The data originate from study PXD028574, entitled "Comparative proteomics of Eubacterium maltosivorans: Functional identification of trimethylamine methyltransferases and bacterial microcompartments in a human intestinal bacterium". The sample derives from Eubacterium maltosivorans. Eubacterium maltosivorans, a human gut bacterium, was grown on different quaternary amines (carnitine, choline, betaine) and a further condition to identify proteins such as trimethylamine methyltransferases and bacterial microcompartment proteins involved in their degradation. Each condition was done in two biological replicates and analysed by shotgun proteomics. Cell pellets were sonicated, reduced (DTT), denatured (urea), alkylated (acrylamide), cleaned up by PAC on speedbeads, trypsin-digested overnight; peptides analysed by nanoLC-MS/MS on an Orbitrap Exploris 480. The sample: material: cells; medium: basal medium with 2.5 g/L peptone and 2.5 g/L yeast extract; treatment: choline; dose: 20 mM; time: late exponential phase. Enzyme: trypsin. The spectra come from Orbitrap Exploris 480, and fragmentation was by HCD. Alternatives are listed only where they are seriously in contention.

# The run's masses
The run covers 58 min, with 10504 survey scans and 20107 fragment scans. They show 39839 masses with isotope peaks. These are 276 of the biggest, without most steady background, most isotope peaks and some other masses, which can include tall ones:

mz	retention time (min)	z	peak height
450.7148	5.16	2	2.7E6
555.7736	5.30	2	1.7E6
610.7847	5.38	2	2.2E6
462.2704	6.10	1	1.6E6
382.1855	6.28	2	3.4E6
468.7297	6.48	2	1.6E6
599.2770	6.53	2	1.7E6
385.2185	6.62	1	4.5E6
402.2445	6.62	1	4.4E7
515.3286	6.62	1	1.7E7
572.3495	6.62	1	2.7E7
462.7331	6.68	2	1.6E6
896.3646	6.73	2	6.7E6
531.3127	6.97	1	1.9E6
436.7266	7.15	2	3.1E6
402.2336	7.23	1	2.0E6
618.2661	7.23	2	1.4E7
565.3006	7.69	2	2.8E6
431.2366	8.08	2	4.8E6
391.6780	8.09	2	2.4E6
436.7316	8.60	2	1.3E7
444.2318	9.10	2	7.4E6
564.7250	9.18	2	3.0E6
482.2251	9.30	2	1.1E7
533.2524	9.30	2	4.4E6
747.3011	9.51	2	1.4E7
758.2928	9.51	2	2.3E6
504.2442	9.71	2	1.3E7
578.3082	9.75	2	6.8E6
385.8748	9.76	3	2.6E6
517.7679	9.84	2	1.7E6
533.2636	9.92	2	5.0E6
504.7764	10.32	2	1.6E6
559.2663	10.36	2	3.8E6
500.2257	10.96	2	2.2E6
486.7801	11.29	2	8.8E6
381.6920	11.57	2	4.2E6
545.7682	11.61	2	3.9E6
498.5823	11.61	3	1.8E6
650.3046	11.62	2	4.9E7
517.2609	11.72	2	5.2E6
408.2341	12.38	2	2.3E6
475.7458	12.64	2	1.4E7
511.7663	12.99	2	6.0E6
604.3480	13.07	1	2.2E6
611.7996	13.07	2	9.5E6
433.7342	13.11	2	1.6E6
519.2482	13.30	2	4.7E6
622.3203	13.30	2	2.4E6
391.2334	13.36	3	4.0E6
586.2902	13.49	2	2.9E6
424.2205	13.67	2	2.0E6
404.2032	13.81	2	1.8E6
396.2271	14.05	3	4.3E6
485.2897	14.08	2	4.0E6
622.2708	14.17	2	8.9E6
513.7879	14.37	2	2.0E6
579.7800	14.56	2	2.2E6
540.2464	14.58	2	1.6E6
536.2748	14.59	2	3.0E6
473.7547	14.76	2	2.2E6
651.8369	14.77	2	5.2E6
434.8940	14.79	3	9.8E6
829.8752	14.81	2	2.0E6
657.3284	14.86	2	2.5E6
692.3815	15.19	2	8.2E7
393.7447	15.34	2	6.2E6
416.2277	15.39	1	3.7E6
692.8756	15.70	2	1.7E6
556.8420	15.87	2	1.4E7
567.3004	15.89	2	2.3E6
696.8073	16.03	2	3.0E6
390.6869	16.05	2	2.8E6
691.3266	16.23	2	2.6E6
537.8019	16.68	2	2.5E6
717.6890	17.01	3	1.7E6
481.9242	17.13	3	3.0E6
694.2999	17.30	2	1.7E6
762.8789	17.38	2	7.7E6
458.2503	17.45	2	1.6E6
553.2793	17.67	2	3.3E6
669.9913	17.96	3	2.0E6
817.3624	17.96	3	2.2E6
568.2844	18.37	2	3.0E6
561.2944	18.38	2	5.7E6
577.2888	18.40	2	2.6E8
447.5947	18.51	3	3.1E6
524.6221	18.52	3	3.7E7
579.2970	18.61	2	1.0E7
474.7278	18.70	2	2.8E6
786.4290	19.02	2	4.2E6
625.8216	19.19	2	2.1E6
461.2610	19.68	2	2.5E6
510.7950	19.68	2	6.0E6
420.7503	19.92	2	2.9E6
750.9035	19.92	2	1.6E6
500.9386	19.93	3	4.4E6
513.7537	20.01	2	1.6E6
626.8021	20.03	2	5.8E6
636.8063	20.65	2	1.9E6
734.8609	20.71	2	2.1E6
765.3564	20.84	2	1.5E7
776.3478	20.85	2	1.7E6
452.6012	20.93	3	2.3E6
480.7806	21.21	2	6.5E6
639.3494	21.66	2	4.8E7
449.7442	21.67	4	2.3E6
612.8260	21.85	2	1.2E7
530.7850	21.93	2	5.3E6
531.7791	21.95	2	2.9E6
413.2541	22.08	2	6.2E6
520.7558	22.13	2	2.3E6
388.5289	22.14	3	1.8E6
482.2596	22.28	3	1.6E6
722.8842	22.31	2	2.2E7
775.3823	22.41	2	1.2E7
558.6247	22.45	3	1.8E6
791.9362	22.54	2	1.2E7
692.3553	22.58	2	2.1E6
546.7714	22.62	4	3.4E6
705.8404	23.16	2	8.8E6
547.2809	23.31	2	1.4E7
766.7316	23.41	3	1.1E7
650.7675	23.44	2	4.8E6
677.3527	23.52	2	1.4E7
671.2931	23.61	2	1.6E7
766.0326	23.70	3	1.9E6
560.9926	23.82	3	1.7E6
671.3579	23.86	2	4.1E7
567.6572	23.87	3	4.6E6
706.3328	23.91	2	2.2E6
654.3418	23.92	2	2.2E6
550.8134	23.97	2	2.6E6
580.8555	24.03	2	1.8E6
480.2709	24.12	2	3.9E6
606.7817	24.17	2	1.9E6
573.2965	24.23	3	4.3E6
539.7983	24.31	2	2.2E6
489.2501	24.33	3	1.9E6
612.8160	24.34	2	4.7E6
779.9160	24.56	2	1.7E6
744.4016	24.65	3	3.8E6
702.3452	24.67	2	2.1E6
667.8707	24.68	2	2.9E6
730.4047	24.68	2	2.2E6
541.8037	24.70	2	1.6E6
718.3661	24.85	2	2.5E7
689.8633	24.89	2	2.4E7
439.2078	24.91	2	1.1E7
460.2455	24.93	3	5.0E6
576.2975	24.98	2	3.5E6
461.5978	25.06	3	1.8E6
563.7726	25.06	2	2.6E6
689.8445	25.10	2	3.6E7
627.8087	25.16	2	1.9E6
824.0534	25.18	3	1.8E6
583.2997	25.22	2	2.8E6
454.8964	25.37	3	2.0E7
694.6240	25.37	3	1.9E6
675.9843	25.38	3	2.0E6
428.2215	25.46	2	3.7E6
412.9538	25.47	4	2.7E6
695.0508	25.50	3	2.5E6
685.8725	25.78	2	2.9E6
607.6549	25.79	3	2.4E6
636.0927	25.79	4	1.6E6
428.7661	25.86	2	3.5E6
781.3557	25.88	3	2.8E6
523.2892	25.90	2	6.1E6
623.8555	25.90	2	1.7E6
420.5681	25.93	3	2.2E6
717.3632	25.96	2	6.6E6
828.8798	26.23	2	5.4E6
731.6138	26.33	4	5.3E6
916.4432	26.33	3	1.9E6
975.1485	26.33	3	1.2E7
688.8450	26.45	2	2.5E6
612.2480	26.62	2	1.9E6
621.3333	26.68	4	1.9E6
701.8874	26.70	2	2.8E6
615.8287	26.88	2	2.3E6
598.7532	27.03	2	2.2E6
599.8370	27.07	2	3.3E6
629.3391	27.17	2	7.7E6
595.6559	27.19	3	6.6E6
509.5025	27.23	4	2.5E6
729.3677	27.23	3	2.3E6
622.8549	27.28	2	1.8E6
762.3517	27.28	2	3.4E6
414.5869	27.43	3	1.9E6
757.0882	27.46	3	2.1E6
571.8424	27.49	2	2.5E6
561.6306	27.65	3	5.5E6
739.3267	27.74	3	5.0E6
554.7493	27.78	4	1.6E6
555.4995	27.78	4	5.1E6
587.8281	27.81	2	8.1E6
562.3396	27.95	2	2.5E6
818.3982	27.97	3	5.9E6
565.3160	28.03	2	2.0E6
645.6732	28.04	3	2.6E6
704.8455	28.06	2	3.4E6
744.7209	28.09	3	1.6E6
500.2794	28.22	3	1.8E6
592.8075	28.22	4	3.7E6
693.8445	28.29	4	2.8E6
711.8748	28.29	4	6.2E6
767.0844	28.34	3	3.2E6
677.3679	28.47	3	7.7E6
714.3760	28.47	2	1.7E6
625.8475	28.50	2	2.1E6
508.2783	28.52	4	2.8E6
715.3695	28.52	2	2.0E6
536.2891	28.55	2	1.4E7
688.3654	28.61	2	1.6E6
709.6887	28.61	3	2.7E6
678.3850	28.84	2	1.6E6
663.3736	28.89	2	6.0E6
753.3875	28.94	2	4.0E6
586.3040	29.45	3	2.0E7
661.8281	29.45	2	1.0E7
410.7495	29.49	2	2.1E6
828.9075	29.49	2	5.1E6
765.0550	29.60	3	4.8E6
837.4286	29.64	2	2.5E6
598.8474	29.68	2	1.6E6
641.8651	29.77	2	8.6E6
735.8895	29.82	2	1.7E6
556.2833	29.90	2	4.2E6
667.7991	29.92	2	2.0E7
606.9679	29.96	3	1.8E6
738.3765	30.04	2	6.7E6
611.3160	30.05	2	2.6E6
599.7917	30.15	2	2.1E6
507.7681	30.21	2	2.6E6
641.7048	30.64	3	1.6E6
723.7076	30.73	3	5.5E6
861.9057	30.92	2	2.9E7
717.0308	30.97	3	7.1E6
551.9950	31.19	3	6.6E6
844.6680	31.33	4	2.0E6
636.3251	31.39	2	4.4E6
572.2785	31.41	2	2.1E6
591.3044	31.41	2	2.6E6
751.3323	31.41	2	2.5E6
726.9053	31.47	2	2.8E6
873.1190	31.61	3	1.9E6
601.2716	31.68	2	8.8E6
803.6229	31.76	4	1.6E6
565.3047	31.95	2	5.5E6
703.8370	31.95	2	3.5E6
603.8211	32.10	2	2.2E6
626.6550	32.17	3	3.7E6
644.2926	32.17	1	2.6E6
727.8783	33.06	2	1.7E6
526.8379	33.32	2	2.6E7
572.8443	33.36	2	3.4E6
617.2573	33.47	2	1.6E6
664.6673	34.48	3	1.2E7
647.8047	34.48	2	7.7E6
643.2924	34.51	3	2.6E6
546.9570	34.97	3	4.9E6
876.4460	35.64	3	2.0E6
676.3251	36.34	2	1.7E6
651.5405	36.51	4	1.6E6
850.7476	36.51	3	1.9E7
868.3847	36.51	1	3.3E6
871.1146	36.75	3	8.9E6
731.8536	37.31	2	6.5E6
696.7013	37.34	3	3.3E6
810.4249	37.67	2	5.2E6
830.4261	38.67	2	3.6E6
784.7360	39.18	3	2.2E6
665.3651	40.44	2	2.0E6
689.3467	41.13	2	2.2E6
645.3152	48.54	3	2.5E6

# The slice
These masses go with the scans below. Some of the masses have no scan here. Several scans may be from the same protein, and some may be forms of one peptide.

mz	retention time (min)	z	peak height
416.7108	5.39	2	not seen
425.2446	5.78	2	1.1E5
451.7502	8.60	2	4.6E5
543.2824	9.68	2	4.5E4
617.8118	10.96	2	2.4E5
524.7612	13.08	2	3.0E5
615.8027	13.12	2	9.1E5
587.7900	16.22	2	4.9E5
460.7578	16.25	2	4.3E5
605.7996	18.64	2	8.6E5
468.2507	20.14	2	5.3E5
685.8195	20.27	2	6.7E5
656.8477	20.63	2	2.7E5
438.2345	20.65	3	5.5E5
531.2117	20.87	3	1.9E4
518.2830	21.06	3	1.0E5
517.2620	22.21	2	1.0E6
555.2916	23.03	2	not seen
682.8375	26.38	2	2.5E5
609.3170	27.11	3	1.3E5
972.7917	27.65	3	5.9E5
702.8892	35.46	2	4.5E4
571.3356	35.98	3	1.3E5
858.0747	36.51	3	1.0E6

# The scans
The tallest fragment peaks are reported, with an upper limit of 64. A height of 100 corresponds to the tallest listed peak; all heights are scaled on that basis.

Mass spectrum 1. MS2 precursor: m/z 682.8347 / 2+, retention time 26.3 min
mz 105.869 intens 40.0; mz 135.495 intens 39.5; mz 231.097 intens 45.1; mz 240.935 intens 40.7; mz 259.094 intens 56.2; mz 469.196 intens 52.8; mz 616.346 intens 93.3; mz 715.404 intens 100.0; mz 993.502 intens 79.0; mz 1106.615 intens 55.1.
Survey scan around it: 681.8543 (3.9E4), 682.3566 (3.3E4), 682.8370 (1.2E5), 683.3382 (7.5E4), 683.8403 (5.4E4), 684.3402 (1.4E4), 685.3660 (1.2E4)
Fragment ions:
231.097 → a2
259.094 → b2
469.196 → b4-H2O
616.346 → y5
715.404 → y6
993.502 → y8
Interpretation: EELDYVENVVR
Match confidence: 90%
Could also be: none close
Source protein: Pyruvate, phosphate dikinase (CPZ25_001755, A0A4V1GLK3)

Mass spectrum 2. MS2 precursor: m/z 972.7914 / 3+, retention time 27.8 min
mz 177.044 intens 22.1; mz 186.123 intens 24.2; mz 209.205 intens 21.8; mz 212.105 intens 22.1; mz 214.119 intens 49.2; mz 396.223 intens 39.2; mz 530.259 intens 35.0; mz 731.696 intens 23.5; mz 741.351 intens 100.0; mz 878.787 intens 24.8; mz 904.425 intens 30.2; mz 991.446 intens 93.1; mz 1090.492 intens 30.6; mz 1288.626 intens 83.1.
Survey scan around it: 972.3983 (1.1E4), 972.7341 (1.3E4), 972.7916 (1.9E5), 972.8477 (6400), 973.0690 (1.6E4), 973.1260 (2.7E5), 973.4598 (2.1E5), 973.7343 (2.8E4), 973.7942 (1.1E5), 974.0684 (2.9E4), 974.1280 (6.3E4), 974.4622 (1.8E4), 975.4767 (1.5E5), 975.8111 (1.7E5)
Fragment ions:
186.123 → a2
212.105 → PN internal
214.119 → b2
396.223 → b4-H2O
530.259 → y4
741.351 → y6
904.425 → y7
991.446 → y8
1288.626 → y11
Interpretation: NVTVVAEQEQPDGNFPTVSYPNPEER
Match confidence: 60%
Could also be: none close
Source protein: Phosphoglucomutase (CPZ25_010905, A0A4P9C8Q9), if the peptide is right

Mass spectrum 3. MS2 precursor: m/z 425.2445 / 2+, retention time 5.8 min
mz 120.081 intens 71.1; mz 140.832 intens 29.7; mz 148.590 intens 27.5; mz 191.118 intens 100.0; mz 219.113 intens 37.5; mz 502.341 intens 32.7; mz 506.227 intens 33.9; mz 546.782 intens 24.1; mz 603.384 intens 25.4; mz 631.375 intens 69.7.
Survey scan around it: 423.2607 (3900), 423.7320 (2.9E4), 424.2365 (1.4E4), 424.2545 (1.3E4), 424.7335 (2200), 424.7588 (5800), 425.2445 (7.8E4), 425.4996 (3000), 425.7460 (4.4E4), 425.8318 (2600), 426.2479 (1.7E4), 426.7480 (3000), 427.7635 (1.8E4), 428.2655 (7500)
Fragment ions:
120.081 → imm F
191.118 → a2
219.113 → b2
502.341 → y4
631.375 → y5
Interpretation: AFEVQKK
Match confidence: 90%
Could also be: none close
Source protein: 2-oxoglutarate oxidoreductase (CPZ25_019425, A0A4V1GMI4)

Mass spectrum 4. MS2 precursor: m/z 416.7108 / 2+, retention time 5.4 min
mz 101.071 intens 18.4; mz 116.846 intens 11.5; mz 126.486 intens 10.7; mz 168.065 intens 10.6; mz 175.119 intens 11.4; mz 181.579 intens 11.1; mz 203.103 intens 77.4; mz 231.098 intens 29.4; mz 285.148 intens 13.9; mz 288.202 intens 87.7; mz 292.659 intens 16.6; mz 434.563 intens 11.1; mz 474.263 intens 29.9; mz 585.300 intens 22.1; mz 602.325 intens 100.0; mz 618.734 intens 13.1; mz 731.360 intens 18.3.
Fragment ions:
101.071 → imm Q
175.119 → y1
203.103 → a2
231.098 → b2
288.202 → y2
292.659 → y5-H2O++
474.263 → y4
585.300 → y5-NH3
602.325 → y5
731.360 → y6
Interpretation: TEQADLR
Match confidence: 99%
Could also be: none close
Source protein: 2-oxoacid:acceptor oxidoreductase subunit alpha (CPZ25_016880, A0A4P9CBB2)

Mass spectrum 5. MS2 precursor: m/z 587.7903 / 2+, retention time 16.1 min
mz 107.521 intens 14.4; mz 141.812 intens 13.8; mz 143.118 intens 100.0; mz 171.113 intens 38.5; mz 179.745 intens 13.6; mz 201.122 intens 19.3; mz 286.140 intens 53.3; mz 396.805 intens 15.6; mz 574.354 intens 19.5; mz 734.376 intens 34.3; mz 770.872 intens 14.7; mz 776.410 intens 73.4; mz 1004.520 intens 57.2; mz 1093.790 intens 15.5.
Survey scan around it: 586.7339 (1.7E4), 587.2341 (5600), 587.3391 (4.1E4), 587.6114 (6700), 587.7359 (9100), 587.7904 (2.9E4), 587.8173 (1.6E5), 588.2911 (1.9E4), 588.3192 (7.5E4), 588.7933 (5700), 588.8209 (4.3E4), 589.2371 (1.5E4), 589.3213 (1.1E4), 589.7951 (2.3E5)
Fragment ions: none made
Interpretation: unassigned

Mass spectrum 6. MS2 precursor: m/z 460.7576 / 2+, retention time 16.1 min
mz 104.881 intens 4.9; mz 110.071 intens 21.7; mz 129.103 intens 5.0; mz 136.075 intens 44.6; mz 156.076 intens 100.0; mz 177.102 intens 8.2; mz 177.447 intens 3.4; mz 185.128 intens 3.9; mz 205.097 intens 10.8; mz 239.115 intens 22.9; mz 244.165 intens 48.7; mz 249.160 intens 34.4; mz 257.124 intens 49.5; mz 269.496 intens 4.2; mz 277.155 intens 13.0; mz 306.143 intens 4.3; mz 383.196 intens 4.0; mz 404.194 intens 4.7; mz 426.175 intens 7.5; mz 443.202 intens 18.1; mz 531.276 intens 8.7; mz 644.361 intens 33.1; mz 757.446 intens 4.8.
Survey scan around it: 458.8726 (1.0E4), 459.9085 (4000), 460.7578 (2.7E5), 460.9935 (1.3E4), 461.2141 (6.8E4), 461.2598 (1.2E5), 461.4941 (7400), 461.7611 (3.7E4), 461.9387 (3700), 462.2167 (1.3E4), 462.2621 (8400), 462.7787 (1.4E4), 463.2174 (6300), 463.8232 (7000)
Fragment ions:
129.103 → y1-H2O
136.075 → imm Y
185.128 → LA internal
244.165 → y2
249.160 → a2
277.155 → b2
531.276 → y5
644.361 → y6
757.446 → y7
Interpretation: YLLATDPK
Match confidence: 99%
Could also be: none close
Source protein: Phosphoglucomutase (CPZ25_010905, A0A4P9C8Q9)

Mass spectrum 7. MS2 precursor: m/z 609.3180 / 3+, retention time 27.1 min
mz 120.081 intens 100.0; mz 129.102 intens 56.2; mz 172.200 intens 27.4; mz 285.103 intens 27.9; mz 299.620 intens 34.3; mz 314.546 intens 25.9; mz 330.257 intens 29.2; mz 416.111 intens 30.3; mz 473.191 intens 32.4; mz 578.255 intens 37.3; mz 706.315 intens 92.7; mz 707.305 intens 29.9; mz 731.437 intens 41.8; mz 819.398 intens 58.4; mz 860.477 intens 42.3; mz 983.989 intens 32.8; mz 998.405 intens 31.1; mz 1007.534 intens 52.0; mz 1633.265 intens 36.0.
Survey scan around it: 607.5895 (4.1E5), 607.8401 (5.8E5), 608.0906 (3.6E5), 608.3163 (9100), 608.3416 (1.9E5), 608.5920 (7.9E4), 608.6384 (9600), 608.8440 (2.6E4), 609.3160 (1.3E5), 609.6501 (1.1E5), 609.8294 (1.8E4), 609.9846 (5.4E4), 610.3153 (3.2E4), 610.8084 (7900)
Fragment ions:
120.081 → imm F
129.102 → y1-H2O
578.255 → b4
706.315 → b5
731.437 → y6
819.398 → b6
860.477 → y7
1007.534 → y8
Interpretation: ERYEQIFEVEDLKK
Match confidence: 90%
Could also be: none close
Source protein: CRISPR-associated protein (CPZ25_013990, A0A4P9CA33)

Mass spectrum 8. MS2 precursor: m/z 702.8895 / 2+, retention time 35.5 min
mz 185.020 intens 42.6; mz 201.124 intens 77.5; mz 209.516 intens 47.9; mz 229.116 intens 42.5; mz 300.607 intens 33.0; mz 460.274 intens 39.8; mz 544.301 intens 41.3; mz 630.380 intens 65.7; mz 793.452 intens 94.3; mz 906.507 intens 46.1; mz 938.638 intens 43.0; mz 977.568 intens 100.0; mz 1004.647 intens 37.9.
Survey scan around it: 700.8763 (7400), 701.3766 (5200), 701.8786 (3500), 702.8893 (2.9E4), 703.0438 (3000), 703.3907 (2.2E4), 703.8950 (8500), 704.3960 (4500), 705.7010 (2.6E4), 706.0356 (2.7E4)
Fragment ions:
201.124 → a2
229.116 → b2
460.274 → y4
544.301 → y10-H2O++
630.380 → y6
793.452 → y7
977.568 → y9
Interpretation: EVAQALYGILAEK
Match confidence: 90%
Could also be: none close
Source protein: Electron transfer flavoprotein small subunit (CPZ25_002235, A0A4P9C478)

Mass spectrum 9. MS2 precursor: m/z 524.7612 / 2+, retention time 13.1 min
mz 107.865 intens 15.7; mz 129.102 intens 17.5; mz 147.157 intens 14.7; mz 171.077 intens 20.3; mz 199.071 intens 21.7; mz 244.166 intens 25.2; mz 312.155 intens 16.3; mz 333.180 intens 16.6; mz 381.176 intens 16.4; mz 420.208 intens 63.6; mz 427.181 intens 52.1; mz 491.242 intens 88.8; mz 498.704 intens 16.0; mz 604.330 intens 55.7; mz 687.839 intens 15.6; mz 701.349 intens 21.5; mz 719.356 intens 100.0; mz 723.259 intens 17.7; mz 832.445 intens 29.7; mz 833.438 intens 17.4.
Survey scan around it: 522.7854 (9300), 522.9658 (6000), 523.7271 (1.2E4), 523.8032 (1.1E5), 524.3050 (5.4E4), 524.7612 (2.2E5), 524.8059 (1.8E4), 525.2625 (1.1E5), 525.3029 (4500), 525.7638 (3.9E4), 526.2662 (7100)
Fragment ions:
129.102 → y1-H2O
199.071 → b2-H2O
312.155 → b3-H2O
333.180 → y3
420.208 → y4
427.181 → b4-H2O
491.242 → y5
604.330 → y6
701.349 → y7-H2O
719.356 → y7
832.445 → y8
Interpretation: ESLDLASGEK
Match confidence: 99%
Could also be: none close
Source protein: Phosphoglucomutase (CPZ25_010905, A0A4P9C8Q9)

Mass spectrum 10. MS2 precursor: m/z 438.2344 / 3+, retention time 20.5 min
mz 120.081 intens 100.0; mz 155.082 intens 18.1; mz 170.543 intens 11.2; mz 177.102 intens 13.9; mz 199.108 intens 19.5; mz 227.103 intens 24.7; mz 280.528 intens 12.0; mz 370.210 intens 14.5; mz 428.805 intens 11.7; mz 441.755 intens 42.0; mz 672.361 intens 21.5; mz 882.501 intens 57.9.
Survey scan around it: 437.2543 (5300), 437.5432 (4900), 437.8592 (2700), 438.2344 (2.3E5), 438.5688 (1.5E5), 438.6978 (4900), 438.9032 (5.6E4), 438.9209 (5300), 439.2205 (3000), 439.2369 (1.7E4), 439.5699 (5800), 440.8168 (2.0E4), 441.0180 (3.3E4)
Fragment ions:
120.081 → imm F
155.082 → GP internal
177.102 → a2
199.108 → PE-CO internal
227.103 → PE internal
441.755 → y8++
672.361 → y6
882.501 → y8
Interpretation: FGPEPITSHSLK
Match confidence: 60%
Could also be: none close
Source protein: 2-oxoacid:acceptor oxidoreductase subunit alpha (CPZ25_016880, A0A4P9CBB2), if the peptide is right

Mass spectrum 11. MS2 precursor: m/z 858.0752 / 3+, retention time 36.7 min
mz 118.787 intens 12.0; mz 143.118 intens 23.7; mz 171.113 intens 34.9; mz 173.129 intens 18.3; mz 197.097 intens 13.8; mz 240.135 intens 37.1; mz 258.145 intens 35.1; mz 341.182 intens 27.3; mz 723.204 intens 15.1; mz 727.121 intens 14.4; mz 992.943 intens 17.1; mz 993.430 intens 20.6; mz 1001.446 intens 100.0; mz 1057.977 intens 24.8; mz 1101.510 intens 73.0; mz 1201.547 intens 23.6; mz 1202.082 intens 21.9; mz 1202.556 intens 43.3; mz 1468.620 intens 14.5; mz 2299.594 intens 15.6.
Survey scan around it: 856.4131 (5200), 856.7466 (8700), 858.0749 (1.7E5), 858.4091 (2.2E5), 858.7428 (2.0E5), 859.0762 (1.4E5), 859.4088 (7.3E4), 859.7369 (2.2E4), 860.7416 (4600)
Fragment ions: none made
Interpretation: unidentified

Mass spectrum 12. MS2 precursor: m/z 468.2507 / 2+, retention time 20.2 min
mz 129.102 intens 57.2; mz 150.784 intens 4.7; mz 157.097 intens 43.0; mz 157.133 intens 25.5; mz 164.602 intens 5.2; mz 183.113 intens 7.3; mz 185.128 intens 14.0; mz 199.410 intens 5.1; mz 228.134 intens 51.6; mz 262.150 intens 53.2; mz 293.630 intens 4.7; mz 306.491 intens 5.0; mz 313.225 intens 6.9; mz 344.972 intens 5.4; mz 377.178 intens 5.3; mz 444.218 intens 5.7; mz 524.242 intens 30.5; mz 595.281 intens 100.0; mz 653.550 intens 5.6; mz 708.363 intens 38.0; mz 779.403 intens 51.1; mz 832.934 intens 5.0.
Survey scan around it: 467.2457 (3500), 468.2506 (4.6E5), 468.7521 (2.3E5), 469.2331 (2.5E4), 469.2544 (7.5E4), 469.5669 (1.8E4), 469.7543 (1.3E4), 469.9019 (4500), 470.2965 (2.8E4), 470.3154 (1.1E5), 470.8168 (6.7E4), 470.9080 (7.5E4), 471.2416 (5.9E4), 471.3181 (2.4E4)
Fragment ions:
129.102 → a2
157.097 → b2
157.133 → AI-CO internal
185.128 → AI internal
228.134 → b3
262.150 → y2
377.178 → y3
524.242 → y4
595.281 → y5
708.363 → y6
779.403 → y7
Interpretation: GVAIAFDSR
Match confidence: 99%
Could also be: none close
Source protein: Phosphoglucomutase (CPZ25_010905, A0A4P9C8Q9)

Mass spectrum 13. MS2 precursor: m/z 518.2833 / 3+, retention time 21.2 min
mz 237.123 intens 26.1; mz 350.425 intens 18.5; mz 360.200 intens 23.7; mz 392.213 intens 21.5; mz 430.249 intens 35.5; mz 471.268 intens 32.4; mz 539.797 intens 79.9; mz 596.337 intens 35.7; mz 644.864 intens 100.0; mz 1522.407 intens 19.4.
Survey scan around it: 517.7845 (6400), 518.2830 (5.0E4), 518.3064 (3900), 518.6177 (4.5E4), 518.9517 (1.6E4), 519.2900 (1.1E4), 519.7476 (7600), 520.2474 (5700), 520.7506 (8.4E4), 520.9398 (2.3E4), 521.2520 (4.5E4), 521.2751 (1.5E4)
Fragment ions:
237.123 → a2
430.249 → y12+++
471.268 → y9++
539.797 → y10++
596.337 → y11++
644.864 → y12++
Interpretation: YTPIHGSGNVPVRR
Match confidence: 90%
Could also be: none close
Source protein: Phosphoglucomutase (CPZ25_010905, A0A4P9C8Q9)

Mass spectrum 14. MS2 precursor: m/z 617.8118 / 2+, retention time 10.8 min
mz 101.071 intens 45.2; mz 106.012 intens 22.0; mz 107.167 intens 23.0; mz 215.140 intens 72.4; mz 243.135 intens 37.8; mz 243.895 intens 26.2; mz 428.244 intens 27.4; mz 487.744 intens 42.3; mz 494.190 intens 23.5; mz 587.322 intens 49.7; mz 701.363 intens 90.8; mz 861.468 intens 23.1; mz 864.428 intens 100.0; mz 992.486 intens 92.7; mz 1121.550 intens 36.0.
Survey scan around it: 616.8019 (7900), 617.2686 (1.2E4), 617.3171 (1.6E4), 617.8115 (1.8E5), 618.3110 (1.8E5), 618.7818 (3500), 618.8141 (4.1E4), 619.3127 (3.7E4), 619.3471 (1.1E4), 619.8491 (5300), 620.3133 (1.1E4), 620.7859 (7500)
Fragment ions:
101.071 → imm Q
215.140 → a2
243.135 → b2
587.322 → y5
701.363 → y6
864.428 → y7
992.486 → y8
Interpretation: IEQYNGNLQR
Match confidence: 99%
Could also be: none close
Source protein: ATP-dependent protease subunit HslV (hslV, A0A2A5TGG3)

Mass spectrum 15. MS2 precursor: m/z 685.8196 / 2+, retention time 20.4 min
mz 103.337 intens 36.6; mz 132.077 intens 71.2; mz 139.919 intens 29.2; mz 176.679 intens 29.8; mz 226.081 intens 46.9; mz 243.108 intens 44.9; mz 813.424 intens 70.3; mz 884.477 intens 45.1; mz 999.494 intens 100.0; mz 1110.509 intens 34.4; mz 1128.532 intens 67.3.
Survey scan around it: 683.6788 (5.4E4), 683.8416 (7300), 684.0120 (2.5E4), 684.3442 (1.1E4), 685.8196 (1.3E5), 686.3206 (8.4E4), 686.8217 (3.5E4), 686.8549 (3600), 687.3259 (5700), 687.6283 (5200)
Fragment ions:
226.081 → b2-NH3
243.108 → b2
813.424 → y6
884.477 → y7
999.494 → y8
1110.509 → y9-H2O
1128.532 → y9
Interpretation: NQEDAFYQTVR
Match confidence: 90%
Could also be: none close
Source protein: 2-oxoacid:acceptor oxidoreductase subunit alpha (CPZ25_016880, A0A4P9CBB2)

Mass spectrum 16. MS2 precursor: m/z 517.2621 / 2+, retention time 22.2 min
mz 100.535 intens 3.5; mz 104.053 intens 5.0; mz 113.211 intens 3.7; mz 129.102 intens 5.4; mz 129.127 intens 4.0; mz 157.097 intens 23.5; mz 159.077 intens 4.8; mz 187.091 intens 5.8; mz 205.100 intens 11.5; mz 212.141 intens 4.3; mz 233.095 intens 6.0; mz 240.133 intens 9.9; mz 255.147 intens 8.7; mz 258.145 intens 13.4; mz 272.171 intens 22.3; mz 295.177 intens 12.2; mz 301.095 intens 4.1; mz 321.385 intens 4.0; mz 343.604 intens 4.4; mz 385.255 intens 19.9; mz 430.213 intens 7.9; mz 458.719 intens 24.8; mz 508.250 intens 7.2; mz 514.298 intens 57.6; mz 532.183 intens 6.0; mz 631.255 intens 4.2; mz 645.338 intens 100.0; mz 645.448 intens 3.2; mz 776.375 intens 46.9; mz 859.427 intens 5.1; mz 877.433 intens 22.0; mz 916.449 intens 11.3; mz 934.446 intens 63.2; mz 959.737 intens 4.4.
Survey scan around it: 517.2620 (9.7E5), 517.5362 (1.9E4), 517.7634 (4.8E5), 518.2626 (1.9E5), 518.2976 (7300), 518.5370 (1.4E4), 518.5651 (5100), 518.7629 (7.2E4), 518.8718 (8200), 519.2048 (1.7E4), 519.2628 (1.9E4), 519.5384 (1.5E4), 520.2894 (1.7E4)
Fragment ions:
104.053 → imm M
129.102 → a2
157.097 → b2
159.077 → GT internal
205.100 → TM-CO internal
233.095 → TM internal
240.133 → b3-H2O
255.147 → y2-NH3
258.145 → b3
272.171 → y2
385.255 → y3
430.213 → y7-H2O++
458.719 → y8-H2O++
508.250 → prec-H2O++
514.298 → y4
631.255 → b6-H2O
645.338 → y5
776.375 → y6
877.433 → y7
934.446 → y8
Interpretation: VGTMMEIPR
Match confidence: 99%
Could also be: none close
Source protein: Pyruvate, phosphate dikinase (CPZ25_001755, A0A4V1GLK3)

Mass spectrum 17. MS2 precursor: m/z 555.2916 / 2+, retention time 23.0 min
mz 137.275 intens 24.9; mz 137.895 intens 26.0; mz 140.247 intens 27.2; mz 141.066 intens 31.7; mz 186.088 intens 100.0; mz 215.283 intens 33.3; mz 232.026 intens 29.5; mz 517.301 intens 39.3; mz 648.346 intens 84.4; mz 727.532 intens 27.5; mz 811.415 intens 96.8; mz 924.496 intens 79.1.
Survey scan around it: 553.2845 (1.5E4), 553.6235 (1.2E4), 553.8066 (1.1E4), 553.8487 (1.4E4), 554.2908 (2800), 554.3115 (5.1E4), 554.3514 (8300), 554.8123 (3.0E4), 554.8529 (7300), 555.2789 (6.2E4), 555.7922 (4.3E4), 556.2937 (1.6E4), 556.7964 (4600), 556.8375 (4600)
Fragment ions:
186.088 → b2
517.301 → y4
648.346 → y5
811.415 → y6
924.496 → y7
Interpretation: GQLYMLQTR
Match confidence: 99%
Could also be: none close
Source protein: Pyruvate, phosphate dikinase (CPZ25_001755, A0A4V1GLK3)

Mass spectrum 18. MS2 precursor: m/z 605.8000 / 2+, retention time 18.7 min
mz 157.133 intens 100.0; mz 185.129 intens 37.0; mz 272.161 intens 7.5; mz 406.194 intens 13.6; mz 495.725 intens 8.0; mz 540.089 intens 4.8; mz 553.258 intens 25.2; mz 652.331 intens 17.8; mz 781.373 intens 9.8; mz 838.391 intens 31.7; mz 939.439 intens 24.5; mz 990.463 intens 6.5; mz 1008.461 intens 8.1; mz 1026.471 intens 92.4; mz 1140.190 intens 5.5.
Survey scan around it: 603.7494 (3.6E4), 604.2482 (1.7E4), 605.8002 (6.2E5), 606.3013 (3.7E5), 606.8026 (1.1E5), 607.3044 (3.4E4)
Fragment ions:
157.133 → a2
185.129 → b2
272.161 → b3
406.194 → y4
553.258 → y5
652.331 → y6
781.373 → y7
838.391 → y8
939.439 → y9
1008.461 → y10-H2O
1026.471 → y10
Interpretation: AISTGEVFGSDK
Match confidence: 99%
Could also be: none close
Source protein: CRISPR-associated protein (CPZ25_013990, A0A4P9CA33)

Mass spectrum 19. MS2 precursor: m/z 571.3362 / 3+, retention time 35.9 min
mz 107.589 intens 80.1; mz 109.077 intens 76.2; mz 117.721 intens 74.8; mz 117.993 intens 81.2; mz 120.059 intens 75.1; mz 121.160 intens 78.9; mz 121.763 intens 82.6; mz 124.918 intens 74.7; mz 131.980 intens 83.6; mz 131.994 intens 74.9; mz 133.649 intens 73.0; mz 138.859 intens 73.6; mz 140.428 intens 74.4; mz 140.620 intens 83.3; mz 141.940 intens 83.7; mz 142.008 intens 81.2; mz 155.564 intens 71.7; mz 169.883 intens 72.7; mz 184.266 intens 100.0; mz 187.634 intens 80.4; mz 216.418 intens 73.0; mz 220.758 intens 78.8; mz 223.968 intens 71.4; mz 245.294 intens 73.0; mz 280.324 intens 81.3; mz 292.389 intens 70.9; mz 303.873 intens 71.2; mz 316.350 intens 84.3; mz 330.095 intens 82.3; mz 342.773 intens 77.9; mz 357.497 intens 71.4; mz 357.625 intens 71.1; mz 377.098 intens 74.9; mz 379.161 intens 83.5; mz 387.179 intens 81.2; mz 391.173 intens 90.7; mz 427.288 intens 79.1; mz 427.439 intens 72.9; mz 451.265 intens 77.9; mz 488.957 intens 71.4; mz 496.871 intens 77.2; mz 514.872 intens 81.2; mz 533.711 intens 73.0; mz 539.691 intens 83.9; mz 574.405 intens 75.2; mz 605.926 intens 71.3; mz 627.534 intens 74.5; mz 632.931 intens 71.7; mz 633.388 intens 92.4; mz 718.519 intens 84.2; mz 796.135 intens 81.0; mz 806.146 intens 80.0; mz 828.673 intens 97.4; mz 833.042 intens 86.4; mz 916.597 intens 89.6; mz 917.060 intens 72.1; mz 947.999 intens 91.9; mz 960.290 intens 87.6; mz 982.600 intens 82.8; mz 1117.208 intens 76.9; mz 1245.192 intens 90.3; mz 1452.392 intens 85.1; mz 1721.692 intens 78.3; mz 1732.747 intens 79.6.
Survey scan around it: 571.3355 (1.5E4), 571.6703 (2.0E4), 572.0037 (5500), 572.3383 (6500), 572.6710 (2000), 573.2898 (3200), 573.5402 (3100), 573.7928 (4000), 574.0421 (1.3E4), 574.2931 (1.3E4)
Fragment ions: none made
Interpretation: unidentified

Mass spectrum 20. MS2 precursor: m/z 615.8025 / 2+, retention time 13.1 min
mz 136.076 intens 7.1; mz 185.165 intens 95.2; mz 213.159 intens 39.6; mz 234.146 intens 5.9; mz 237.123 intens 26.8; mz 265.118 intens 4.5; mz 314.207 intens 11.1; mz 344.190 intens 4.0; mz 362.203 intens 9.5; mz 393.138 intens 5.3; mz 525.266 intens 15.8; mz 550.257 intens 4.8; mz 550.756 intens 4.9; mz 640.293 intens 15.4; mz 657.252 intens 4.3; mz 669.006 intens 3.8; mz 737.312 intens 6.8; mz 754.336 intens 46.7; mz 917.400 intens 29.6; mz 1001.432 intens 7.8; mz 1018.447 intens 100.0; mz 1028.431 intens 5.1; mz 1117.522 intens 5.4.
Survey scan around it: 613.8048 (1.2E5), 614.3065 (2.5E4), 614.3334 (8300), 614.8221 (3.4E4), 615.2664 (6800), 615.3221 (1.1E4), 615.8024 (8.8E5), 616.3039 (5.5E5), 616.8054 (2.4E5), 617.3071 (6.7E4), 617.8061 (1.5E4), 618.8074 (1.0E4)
Fragment ions:
136.076 → imm Y
185.165 → a2
213.159 → b2
234.146 → y2
237.123 → TY-CO internal
265.118 → TY internal
314.207 → b3
344.190 → y3-H2O
362.203 → y3
393.138 → YND internal
525.266 → y4
550.257 → y9-H2O++
550.756 → y9-H2O++ isotope
640.293 → y5
737.312 → y6-NH3
754.336 → y6
917.400 → y7
1018.447 → y8
1117.522 → y9
Interpretation: LVTYNDYQSK
Match confidence: 99%
Could also be: none close
Source protein: Phosphoglucomutase (CPZ25_010905, A0A4P9C8Q9)

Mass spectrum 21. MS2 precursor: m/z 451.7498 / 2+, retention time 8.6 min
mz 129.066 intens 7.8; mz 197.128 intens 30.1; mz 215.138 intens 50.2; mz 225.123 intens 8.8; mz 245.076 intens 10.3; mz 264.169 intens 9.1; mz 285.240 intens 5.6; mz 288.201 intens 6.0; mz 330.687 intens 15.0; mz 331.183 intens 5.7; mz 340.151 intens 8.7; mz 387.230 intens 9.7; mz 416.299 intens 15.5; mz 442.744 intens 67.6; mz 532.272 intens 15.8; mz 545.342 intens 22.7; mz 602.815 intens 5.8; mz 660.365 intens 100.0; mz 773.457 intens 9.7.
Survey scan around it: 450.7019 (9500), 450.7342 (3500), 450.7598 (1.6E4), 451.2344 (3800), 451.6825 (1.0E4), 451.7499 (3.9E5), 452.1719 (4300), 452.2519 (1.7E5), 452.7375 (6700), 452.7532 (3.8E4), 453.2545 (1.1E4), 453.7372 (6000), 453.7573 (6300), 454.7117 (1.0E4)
Fragment ions:
215.138 → a2
225.123 → b2-H2O
245.076 → DE internal
264.169 → y4-H2O++
330.687 → y5++
340.151 → b3-H2O
387.230 → y6++
416.299 → y3
442.744 → prec-H2O++
545.342 → y4
660.365 → y5
773.457 → y6
Interpretation: EIDELRK
Match confidence: 85%
Could also be: none close
Source protein: Pyruvate, phosphate dikinase (CPZ25_001755, A0A4V1GLK3)

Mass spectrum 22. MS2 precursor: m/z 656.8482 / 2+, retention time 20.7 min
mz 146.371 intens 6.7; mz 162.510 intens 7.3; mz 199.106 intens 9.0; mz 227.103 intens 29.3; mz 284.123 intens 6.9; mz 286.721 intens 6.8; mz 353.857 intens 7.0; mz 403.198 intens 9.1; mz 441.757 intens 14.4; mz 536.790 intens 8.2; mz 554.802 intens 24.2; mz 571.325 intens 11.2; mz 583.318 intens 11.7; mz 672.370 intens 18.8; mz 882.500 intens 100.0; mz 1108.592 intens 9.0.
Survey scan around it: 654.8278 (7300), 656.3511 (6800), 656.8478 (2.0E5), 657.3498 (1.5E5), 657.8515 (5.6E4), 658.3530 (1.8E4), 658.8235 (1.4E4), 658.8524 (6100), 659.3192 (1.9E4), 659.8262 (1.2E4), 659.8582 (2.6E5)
Fragment ions:
227.103 → PE internal
284.123 → GPE internal
441.757 → y8++
554.802 → y10++
571.325 → y5
583.318 → y11++
672.370 → y6
882.500 → y8
1108.592 → y10
Interpretation: FGPEPITSHSLK
Match confidence: 90%
Could also be: none close
Source protein: 2-oxoacid:acceptor oxidoreductase subunit alpha (CPZ25_016880, A0A4P9CBB2)

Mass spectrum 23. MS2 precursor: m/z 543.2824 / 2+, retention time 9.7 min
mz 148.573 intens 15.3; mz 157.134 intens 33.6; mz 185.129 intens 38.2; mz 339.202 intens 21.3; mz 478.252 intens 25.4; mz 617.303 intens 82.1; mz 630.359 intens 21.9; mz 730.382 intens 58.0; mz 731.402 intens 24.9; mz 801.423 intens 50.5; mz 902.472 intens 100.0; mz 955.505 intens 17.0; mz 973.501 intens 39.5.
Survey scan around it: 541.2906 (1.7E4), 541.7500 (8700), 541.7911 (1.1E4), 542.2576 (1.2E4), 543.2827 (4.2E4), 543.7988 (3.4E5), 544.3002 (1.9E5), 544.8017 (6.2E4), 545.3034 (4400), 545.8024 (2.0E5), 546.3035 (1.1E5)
Fragment ions:
630.359 → y5
731.402 → y6
Interpretation: ADPATVEQVR
Match confidence: 60%
Could also be: none close
Source protein: ABC transporter permease (CPZ25_008145, A0A4P9C959), if the peptide is right
Probable second peptide in the scan: IATAIQDQAR, charge 2, m/z 543.80; its peaks: b2 185.129, y5 617.303, y6 730.382, y7 801.423, y8 902.472, y9 973.501

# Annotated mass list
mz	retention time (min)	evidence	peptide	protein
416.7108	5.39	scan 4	TEQADLR	2-oxoacid:acceptor oxidoreductase subunit alpha (A0A4P9CBB2)
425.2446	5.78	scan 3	AFEVQKK	2-oxoglutarate oxidoreductase (A0A4V1GMI4)
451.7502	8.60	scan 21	EIDELRK	Pyruvate, phosphate dikinase (A0A4V1GLK3)
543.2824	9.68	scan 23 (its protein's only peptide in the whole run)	ADPATVEQVR (uncertain)	ABC transporter permease (A0A4P9C959), if the peptide is right (rests on one peptide)
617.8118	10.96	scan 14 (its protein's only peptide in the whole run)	IEQYNGNLQR	hslV (rests on one peptide)
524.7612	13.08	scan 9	ESLDLASGEK	Phosphoglucomutase (A0A4P9C8Q9)
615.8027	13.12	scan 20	LVTYNDYQSK	Phosphoglucomutase (A0A4P9C8Q9)
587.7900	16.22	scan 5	not assigned	-
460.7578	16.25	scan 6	YLLATDPK	Phosphoglucomutase (A0A4P9C8Q9)
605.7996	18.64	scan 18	AISTGEVFGSDK	CRISPR-associated protein (A0A4P9CA33)
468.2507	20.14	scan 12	GVAIAFDSR	Phosphoglucomutase (A0A4P9C8Q9)
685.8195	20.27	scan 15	NQEDAFYQTVR	2-oxoacid:acceptor oxidoreductase subunit alpha (A0A4P9CBB2)
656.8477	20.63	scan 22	FGPEPITSHSLK	2-oxoacid:acceptor oxidoreductase subunit alpha (A0A4P9CBB2)
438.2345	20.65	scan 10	FGPEPITSHSLK (uncertain)	2-oxoacid:acceptor oxidoreductase subunit alpha (A0A4P9CBB2), if the peptide is right
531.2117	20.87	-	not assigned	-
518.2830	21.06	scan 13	YTPIHGSGNVPVRR	Phosphoglucomutase (A0A4P9C8Q9)
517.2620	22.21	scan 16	VGTMMEIPR	Pyruvate, phosphate dikinase (A0A4V1GLK3)
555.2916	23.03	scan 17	GQLYMLQTR	Pyruvate, phosphate dikinase (A0A4V1GLK3)
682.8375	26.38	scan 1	EELDYVENVVR	Pyruvate, phosphate dikinase (A0A4V1GLK3)
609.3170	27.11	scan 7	ERYEQIFEVEDLKK	CRISPR-associated protein (A0A4P9CA33)
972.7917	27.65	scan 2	NVTVVAEQEQPDGNFPTVSYPNPEER (uncertain)	Phosphoglucomutase (A0A4P9C8Q9), if the peptide is right
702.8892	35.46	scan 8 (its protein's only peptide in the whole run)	EVAQALYGILAEK	Electron transfer flavoprotein small subunit (A0A4P9C478) (rests on one peptide)
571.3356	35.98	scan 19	not assigned	-
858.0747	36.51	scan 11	not assigned	-

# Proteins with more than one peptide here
- Scans 1, 16, 17 and 21: 4 peptides of Pyruvate, phosphate dikinase (CPZ25_001755, A0A4V1GLK3). These scans cover residues 289-295, 328-336, 711-721 and 739-747 of its 875 residues.
- Scans 4, 15 and 22: 3 peptides of 2-oxoacid:acceptor oxidoreductase subunit alpha (CPZ25_016880, A0A4P9CBB2). These scans cover residues 53-64, 294-300 and 319-329 of its 557 residues. Scan 10 may belong here too.
- Scans 6, 9, 12, 13 and 20: 5 peptides of Phosphoglucomutase (CPZ25_010905, A0A4P9C8Q9). These scans cover residues 74-81, 86-94, 230-243 and 485-504 of its 567 residues. Scan 2 may belong here too.
- Scans 7 and 18: 2 peptides of CRISPR-associated protein (CPZ25_013990, A0A4P9CA33). These scans cover residues 28-39 and 81-94 of its 311 residues.